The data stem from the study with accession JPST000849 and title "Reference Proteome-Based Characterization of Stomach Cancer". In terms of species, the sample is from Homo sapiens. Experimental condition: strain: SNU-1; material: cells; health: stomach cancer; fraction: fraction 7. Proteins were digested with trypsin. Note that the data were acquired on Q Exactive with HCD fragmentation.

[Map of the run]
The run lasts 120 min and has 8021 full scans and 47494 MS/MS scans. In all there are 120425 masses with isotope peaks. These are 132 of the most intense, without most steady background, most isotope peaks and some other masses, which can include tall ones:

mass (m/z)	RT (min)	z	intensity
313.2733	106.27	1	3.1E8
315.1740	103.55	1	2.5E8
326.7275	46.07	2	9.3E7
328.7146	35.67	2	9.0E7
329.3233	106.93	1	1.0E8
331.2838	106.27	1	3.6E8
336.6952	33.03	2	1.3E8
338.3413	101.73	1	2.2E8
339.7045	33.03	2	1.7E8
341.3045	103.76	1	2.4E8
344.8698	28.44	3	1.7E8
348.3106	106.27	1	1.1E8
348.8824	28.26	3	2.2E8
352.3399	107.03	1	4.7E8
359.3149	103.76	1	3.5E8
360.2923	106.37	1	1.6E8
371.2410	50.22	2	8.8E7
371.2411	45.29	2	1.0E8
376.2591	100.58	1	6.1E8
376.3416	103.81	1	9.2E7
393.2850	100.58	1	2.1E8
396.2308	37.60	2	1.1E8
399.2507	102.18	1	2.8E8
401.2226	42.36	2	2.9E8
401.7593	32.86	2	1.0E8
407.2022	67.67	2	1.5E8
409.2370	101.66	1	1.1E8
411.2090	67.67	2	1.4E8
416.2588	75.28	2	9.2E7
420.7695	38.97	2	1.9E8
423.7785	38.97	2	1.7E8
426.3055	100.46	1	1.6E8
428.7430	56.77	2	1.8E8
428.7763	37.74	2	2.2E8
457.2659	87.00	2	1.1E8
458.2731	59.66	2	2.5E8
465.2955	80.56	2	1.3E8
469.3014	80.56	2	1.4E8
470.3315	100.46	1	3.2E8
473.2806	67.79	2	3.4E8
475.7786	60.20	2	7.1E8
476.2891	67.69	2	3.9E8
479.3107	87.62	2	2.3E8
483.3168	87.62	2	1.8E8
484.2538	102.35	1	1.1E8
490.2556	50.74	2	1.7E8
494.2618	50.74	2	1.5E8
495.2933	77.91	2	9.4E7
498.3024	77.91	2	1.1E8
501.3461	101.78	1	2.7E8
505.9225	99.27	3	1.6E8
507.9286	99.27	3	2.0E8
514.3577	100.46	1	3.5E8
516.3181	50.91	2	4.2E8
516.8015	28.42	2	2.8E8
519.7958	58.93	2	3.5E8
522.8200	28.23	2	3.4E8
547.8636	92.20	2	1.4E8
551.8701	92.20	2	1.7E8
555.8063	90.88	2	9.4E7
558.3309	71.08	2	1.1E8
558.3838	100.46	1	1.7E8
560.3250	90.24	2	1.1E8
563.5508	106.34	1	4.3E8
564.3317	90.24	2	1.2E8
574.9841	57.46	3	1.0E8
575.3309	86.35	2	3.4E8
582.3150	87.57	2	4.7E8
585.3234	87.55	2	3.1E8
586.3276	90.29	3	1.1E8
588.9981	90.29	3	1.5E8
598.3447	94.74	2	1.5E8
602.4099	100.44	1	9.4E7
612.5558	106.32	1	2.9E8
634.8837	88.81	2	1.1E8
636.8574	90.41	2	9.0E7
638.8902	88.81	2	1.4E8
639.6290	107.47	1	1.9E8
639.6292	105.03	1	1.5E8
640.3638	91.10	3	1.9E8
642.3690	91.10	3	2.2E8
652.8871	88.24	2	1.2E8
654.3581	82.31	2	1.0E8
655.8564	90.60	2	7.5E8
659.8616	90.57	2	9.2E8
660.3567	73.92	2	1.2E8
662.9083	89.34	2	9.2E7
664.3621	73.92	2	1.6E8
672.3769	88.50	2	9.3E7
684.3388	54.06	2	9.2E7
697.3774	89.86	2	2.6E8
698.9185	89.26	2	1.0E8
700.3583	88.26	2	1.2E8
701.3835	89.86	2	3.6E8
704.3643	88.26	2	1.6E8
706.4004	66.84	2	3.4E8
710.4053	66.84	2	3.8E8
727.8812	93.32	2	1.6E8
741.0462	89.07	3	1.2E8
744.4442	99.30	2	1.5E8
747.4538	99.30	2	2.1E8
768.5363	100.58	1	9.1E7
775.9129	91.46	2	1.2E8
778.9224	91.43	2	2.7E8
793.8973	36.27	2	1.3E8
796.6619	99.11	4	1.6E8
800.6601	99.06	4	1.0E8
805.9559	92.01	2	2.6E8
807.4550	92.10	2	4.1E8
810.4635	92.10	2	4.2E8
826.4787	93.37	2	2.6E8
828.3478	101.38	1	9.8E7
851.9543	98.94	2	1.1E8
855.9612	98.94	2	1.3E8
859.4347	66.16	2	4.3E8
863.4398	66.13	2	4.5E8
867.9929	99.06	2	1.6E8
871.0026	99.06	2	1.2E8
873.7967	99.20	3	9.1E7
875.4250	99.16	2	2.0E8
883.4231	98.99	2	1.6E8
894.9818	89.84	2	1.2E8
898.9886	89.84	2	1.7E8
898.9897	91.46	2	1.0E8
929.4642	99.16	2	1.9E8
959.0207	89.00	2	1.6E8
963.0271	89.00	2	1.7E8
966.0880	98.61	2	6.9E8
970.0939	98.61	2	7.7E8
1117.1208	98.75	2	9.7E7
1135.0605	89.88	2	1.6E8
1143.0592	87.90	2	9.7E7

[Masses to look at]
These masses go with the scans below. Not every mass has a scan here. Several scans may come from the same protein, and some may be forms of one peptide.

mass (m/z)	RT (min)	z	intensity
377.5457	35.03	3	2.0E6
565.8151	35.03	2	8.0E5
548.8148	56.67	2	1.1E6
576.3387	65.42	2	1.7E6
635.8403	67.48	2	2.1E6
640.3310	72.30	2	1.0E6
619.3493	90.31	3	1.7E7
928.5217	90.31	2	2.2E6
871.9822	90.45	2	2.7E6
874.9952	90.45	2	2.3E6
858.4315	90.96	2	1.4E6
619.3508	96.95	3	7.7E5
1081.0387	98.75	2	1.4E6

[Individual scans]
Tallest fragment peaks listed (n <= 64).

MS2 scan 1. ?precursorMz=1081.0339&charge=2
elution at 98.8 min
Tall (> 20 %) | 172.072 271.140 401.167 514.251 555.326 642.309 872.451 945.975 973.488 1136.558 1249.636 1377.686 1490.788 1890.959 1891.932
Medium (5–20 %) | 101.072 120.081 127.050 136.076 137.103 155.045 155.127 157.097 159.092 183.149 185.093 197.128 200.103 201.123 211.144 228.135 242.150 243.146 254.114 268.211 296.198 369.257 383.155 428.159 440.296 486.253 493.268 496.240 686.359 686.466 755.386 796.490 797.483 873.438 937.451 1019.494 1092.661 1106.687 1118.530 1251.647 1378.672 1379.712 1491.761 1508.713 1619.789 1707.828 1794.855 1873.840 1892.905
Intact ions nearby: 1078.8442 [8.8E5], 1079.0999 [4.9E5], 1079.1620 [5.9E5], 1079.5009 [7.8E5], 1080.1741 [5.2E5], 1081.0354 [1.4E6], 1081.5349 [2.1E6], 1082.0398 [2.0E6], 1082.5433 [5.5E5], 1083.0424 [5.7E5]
First choice: GNVPSSELQIYTWMDATLK[+8.0142] (0.90)
From: Histone deacetylase complex subunit SAP18 (SAP18, O00422)
Peak labels: 101.072 = imm. Q | 136.076 = imm. Y | 155.045 = b2-NH3 | 155.127 = y1 | 157.097 = int. PS-CO | 159.092 = imm. W | 172.072 = b2 | 185.093 = int. PS | 197.128 = int. VP | 242.150 = int. LQ | 243.146 = a3 | 254.114 = b3-NH3 | 268.211 = y2 | 271.140 = b3 | 369.257 = y3 | 401.167 = int. PSSE | 440.296 = y4 | 514.251 = int. PSSEL | 555.326 = y5 | 642.309 = int. PSSELQ | 686.359 = y6 | 872.451 = y7 | 937.451 = y16-NH3++ | 945.975 = y16++ | 973.488 = y8 | 1118.530 = y9-H2O | 1136.558 = y9 | 1249.636 = y10 | 1377.686 = y11 | 1490.788 = y12 | 1890.959 = y16

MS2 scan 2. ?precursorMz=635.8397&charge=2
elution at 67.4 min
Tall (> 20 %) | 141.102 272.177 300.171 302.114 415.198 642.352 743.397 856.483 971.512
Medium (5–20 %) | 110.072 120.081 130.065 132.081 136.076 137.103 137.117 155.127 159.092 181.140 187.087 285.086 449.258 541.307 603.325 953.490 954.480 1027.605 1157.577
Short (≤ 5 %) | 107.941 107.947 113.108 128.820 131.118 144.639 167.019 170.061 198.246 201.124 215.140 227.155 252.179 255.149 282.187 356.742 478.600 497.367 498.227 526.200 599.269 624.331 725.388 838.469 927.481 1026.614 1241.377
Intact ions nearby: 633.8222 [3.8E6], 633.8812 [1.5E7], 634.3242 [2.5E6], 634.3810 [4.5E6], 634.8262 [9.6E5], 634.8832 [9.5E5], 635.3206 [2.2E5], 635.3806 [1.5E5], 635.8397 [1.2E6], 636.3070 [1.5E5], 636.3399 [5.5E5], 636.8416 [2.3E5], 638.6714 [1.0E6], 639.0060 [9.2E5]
First choice: LWDLTTGTTTR[+6.0201] (0.99)
From: Small ribosomal subunit protein RACK1 (RACK1, P63244)
Peak labels: 159.092 = imm. W | 181.140 = y1 | 215.140 = int. LT | 272.177 = a2 | 282.187 = y2 | 300.171 = b2 | 302.114 = int. WD | 415.198 = b3 | 541.307 = y5 | 642.352 = y6 | 725.388 = y7-H2O | 743.397 = y7 | 838.469 = y8-H2O | 856.483 = y8 | 954.480 = y9-NH3 | 971.512 = y9

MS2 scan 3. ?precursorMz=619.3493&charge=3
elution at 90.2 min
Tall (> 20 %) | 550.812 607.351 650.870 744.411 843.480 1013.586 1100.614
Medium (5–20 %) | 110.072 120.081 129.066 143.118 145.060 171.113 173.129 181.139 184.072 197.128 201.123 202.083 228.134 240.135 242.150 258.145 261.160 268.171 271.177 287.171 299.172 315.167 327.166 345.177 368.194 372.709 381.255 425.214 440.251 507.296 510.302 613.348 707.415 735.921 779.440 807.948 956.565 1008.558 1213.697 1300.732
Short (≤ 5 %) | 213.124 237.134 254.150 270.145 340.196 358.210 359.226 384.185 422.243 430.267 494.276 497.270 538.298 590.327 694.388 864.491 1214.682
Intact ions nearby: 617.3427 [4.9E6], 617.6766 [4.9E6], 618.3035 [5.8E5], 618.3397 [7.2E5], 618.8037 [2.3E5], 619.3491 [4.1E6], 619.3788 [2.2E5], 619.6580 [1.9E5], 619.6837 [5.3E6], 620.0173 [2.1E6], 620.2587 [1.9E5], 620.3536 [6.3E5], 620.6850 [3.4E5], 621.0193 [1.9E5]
First choice: AGLGSGLSLSGLVHPELSR[+6.0201] (0.99)
From: Very long-chain specific acyl-CoA dehydrogenase, mitochondrial (ACADVL, P49748)
Peak labels: 110.072 = imm. H | 129.066 = b2 | 143.118 = int. GL-CO | 145.060 = int. GS | 171.113 = int. GL | 173.129 = int. LS-CO | 181.139 = y1 | 184.072 = int. GSG-H2O | 201.123 = int. LS | 202.083 = int. GSG | 228.134 = int. GLG | 237.134 = int. VH | 240.135 = int. LGS-H2O | 242.150 = b3 | 258.145 = int. LGS | 268.171 = y2 | 271.177 = a4 | 299.172 = b4 | 315.167 = int. GLGS | 345.177 = int. SGLS | 368.194 = b5-H2O | 372.709 = y6++ | 381.255 = y3 | 422.243 = y7++ | 425.214 = b6-H2O | 507.296 = y9++ | 510.302 = y4 | 538.298 = b7-H2O | 550.812 = y10++ | 590.327 = y5-NH3 | 607.351 = y5 | 613.348 = precursor-H2O+++ | 650.870 = y12++ | 707.415 = y13++ | 735.921 = y14++ | 744.411 = y6 | 779.440 = y15++ | 807.948 = y16++ | 843.480 = y7 | 864.491 = y17++ | 956.565 = y8 | 1013.586 = y9 | 1100.614 = y10 | 1213.697 = y11 | 1300.732 = y12

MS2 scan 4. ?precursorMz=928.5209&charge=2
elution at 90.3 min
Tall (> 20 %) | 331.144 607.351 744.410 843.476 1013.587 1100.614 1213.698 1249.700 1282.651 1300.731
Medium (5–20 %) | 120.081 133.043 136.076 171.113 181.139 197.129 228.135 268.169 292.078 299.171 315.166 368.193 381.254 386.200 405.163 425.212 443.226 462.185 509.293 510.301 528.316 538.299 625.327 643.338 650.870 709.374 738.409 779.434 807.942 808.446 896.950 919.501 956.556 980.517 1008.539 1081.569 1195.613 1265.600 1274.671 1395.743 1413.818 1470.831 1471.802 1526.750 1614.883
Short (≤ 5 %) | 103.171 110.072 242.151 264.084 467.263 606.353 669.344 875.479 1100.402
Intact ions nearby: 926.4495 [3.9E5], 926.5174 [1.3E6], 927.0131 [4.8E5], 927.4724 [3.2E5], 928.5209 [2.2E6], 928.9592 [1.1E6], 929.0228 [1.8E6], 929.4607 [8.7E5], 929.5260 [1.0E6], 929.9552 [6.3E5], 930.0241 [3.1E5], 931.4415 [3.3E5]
The same neutral mass as scan 3, at another charge and at about the same time. Shared peaks include that scan's y8, y9, y10, y11, y12, y12++, y15++ and y16++.
First choice: AGLGSGLSLSGLVHPELSR[+6.0201] (0.99)
From: Very long-chain specific acyl-CoA dehydrogenase, mitochondrial (ACADVL, P49748)
Peak labels: 110.072 = imm. H | 171.113 = int. GL | 181.139 = y1 | 228.135 = int. GLG | 242.151 = b3 | 268.169 = y2 | 299.171 = b4 | 315.166 = int. GLGS | 368.193 = b5-H2O | 381.254 = y3 | 386.200 = b5 | 425.212 = b6-H2O | 443.226 = b6 | 510.301 = y4 | 538.299 = b7-H2O | 607.351 = y5 | 625.327 = b8-H2O | 643.338 = b8 | 650.870 = y12++ | 738.409 = b16++ | 744.410 = y6 | 779.434 = y15++ | 807.942 = y16++ | 808.446 = y16++ M+1 | 843.476 = y7 | 919.501 = precursor-H2O++ | 956.556 = y8 | 1013.587 = y9 | 1100.614 = y10 | 1213.698 = y11 | 1249.700 = b14 | 1300.731 = y12 | 1413.818 = y13 | 1470.831 = y14 | 1614.883 = y16

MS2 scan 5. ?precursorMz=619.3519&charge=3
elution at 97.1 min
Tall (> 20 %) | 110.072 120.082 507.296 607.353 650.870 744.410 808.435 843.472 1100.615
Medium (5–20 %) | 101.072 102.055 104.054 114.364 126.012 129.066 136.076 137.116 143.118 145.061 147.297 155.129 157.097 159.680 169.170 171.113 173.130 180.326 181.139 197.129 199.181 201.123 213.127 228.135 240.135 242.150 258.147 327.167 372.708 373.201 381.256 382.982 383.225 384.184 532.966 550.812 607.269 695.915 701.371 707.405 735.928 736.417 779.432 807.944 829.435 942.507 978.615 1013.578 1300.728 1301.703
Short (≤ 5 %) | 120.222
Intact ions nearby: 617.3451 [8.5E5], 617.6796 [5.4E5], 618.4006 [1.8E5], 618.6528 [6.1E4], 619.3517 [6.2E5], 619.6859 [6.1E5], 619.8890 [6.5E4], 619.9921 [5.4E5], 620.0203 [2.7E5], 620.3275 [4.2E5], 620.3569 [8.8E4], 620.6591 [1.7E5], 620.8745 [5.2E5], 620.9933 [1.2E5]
The same neutral mass as scan 4, in a different charge state, but 7 min later. Shared peaks include that scan's y3, y5, y6, y10, y12, y12++, y15++ and y16++.
First choice: AGLGSGLSLSGLVHPELSR[+6.0201] (0.99)
From: Very long-chain specific acyl-CoA dehydrogenase, mitochondrial (ACADVL, P49748)
Peak labels: 101.072 = a2 | 102.055 = imm. E | 110.072 = imm. H | 129.066 = b2 | 143.118 = int. GL-CO | 145.061 = int. GS | 171.113 = int. GL | 173.130 = int. LS-CO | 181.139 = y1 | 201.123 = int. LS | 228.135 = int. GLG | 240.135 = int. LGS-H2O | 242.150 = b3 | 258.147 = int. LGS | 372.708 = y6++ | 381.256 = y3 | 507.296 = y9++ | 550.812 = y10++ | 607.353 = y5 | 650.870 = y12++ | 707.405 = y13++ | 735.928 = y14++ | 744.410 = y6 | 779.432 = y15++ | 807.944 = y16++ | 1100.615 = y10 | 1300.728 = y12

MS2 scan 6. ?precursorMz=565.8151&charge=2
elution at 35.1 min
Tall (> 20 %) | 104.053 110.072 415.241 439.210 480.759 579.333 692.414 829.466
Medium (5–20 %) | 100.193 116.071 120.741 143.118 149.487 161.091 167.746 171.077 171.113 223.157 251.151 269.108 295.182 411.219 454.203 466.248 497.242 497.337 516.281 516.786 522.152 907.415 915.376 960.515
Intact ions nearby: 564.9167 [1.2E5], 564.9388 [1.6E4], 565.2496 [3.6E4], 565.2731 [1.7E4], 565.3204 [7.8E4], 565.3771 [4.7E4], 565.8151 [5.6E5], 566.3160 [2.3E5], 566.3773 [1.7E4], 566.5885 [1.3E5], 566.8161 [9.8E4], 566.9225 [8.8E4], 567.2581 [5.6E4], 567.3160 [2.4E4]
First choice: VAMHILNNGR[+6.0201] (0.99)
From: Very long-chain specific acyl-CoA dehydrogenase, mitochondrial (ACADVL, P49748)
Peak labels: 104.053 = imm. M | 110.072 = imm. H | 143.118 = a2 | 171.113 = b2 | 223.157 = int. HI-CO | 251.151 = int. HI | 269.108 = int. MH | 411.219 = a4 | 415.241 = y7++ | 439.210 = b4 | 466.248 = y4 | 480.759 = y8++ | 516.281 = y9++ | 516.786 = y9++ M+1 | 579.333 = y5 | 692.414 = y6 | 829.466 = y7 | 960.515 = y8

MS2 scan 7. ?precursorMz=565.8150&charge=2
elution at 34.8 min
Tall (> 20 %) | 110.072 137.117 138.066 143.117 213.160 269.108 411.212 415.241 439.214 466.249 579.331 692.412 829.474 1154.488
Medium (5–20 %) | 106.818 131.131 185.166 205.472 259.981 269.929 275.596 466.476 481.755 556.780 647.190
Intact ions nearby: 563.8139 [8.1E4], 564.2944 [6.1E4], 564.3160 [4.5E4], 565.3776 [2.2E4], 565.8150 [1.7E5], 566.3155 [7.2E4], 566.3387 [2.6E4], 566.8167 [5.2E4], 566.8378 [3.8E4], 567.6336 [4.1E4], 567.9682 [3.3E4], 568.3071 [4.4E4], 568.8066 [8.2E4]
Same precursor as scan 6 and at about the same time. The peaks in common include that scan's b4, y4, y5, y6, y7 and y7++.
First choice: VAMHILNNGR[+6.0201] (0.80) or none of these (0.20)
From: Very long-chain specific acyl-CoA dehydrogenase, mitochondrial (ACADVL, P49748), if the peptide is right
Peak labels: 110.072 = imm. H | 143.117 = a2 | 269.108 = int. MH | 415.241 = y7++ | 439.214 = b4 | 466.249 = y4 | 579.331 = y5 | 692.412 = y6 | 829.474 = y7

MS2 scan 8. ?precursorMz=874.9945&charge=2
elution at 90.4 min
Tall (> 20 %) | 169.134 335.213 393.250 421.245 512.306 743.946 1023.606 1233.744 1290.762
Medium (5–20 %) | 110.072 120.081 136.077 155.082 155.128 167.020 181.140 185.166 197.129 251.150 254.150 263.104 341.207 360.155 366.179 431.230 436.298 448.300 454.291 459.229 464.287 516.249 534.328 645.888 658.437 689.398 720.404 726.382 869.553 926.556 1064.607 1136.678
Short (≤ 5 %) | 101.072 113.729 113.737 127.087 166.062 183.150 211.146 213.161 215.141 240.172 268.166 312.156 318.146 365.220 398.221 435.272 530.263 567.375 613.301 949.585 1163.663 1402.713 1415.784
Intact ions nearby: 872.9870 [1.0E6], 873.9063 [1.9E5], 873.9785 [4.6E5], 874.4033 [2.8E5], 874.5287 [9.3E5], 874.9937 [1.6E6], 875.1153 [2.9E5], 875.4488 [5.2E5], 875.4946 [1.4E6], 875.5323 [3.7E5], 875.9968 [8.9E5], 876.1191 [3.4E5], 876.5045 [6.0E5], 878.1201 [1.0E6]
First choice: FDPVGPLPGPNPILPGR[+6.0201] (0.99)
From: F-box only protein 7 (FBXO7, Q9Y3I1)
Peak labels: 120.081 = imm. F | 127.087 = int. GP-CO | 155.082 = int. GP | 169.134 = int. PV-CO | 181.140 = y1 | 183.150 = int. PL-CO | 197.129 = int. PV | 211.146 = int. PL | 254.150 = int. PVG | 263.104 = b2 | 268.166 = int. GPL | 312.156 = int. DPV | 335.213 = y3 | 360.155 = b3 | 365.220 = int. GPLP | 366.179 = int. PGPN | 431.230 = a4 | 435.272 = y8++ | 448.300 = y4 | 459.229 = b4 | 464.287 = int. PVGPL | 512.306 = y10++ | 516.249 = b5 | 613.301 = b6 | 645.888 = y13++ | 658.437 = y6 | 726.382 = b7 | 743.946 = y15++ | 926.556 = y9 | 1023.606 = y10 | 1136.678 = y11 | 1233.744 = y12 | 1290.762 = y13

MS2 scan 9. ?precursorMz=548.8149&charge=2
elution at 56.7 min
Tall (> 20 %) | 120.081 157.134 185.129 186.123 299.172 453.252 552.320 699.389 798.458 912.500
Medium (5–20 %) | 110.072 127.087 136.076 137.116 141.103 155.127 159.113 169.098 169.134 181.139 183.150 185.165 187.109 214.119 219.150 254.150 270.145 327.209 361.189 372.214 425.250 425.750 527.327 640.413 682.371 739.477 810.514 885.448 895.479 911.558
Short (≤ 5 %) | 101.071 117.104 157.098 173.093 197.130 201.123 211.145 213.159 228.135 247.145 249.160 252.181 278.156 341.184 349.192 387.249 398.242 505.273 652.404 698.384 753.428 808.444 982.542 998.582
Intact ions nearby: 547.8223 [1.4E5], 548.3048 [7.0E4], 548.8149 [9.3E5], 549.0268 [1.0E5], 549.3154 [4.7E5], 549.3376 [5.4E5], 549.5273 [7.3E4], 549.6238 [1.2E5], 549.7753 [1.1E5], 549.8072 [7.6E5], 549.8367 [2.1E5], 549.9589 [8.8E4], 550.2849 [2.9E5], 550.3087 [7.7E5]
First choice: AINVFVSANR[+6.0201] (0.99)
From: Programmed cell death protein 10 (PDCD10, Q9BUL8)
Peak labels: 120.081 = imm. F | 157.134 = a2 | 159.113 = int. VS-CO | 169.098 = int. VS-H2O | 181.139 = y1 | 185.129 = b2 | 186.123 = int. NV-CO | 187.109 = int. VS | 214.119 = int. NV | 219.150 = int. VF-CO | 228.135 = int. IN | 247.145 = int. VF | 278.156 = y2-NH3 | 299.172 = b3 | 349.192 = y3-NH3 | 361.189 = int. NVF | 398.242 = b4 | 453.252 = y4 | 552.320 = y5 | 699.389 = y6 | 798.458 = y7 | 895.479 = y8-NH3 | 912.500 = y8

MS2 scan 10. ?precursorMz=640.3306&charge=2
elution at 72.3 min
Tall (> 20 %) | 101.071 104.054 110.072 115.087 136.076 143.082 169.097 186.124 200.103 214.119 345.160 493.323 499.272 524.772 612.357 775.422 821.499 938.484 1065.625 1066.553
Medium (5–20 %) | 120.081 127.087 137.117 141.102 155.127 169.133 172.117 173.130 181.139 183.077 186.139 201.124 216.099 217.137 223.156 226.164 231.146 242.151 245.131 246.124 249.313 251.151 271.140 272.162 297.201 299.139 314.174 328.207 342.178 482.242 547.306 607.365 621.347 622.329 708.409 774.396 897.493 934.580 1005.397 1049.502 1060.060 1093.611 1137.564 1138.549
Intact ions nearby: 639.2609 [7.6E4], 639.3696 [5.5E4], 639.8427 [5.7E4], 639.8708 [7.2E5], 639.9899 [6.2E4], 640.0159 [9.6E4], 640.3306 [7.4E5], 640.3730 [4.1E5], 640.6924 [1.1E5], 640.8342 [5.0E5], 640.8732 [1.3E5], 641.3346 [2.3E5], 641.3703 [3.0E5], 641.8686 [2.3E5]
First choice: AAAQYYLGNFR[+6.0201] (0.99)
From: Tetratricopeptide repeat protein 4 (TTC4, O95801)
Peak labels: 101.071 = imm. Q | 115.087 = a2 | 120.081 = imm. F | 136.076 = imm. Y | 143.082 = b2 | 181.139 = y1 | 186.124 = a3 | 200.103 = int. AQ | 214.119 = b3 | 271.140 = int. AAQ | 328.207 = y2 | 342.178 = b4 | 482.242 = y4-NH3 | 499.272 = y4 | 612.357 = y5 | 775.422 = y6 | 938.484 = y7

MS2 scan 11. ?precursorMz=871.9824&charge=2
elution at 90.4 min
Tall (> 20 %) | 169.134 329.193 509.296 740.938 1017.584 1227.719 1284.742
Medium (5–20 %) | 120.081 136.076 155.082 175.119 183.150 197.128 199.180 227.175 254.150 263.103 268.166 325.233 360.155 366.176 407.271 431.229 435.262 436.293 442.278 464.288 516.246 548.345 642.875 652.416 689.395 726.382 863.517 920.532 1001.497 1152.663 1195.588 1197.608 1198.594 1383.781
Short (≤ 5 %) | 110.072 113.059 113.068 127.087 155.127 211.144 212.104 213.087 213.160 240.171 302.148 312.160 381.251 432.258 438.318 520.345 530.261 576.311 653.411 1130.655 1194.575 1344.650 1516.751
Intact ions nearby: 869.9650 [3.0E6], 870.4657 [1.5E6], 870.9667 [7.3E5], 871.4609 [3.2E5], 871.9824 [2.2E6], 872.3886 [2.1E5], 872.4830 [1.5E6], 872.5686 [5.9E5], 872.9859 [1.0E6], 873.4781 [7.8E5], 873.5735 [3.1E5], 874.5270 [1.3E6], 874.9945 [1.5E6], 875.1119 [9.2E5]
Compared with scan 8, this peptide measures about 6.02 Da lighter. Shared peaks include that scan's b2, b3, b5 and b7. Shifted by that mass, divided by the ion's charge: scan 8's y1 to 175.119, y3 to 329.193, y4 to 442.278, y6 to 652.416, y8++ to 432.258.
First choice: FDPVGPLPGPNPILPGR (0.99)
From: F-box only protein 7 (FBXO7, Q9Y3I1)
Peak labels: 120.081 = imm. F | 127.087 = int. GP-CO | 155.082 = int. GP | 169.134 = int. PV-CO | 175.119 = y1 | 183.150 = int. PL-CO | 197.128 = int. PV | 199.180 = int. IL-CO | 211.144 = int. PL | 212.104 = int. PN | 213.087 = int. DP | 227.175 = int. IL | 254.150 = int. PVG | 263.103 = b2 | 268.166 = int. GPL | 329.193 = y3 | 360.155 = b3 | 366.176 = int. PGPN | 381.251 = int. ILPG | 432.258 = y8++ | 442.278 = y4 | 464.288 = int. PVGPL | 509.296 = y10++ | 516.246 = b5 | 576.311 = int. PLPGPN | 642.875 = y13++ | 652.416 = y6 | 726.382 = b7 | 740.938 = y15++ | 863.517 = y8 | 920.532 = y9 | 1017.584 = y10 | 1227.719 = y12 | 1284.742 = y13

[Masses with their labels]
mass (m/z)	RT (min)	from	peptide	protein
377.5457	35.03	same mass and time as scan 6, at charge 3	VAMHILNNGR[+6.0201]	ACADVL
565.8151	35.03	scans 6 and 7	VAMHILNNGR[+6.0201]	ACADVL
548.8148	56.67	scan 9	AINVFVSANR[+6.0201]	PDCD10
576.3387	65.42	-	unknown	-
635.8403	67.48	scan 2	LWDLTTGTTTR[+6.0201]	RACK1
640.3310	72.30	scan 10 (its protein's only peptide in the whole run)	AAAQYYLGNFR[+6.0201]	TTC4 (rests on one peptide)
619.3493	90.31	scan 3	AGLGSGLSLSGLVHPELSR[+6.0201]	ACADVL
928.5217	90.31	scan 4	AGLGSGLSLSGLVHPELSR[+6.0201]	ACADVL
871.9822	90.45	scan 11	FDPVGPLPGPNPILPGR	FBXO7
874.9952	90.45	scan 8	FDPVGPLPGPNPILPGR[+6.0201]	FBXO7
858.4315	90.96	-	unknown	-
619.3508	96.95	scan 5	AGLGSGLSLSGLVHPELSR[+6.0201]	ACADVL
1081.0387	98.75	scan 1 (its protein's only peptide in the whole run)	GNVPSSELQIYTWMDATLK[+8.0142]	SAP18 (rests on one peptide)

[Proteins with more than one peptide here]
- Scans 3, 4, 5 and 6: 2 peptides of Very long-chain specific acyl-CoA dehydrogenase, mitochondrial (ACADVL, P49748). These scans cover residues 332-341 and 513-531 of its 655 residues. Scan 7 may belong here too.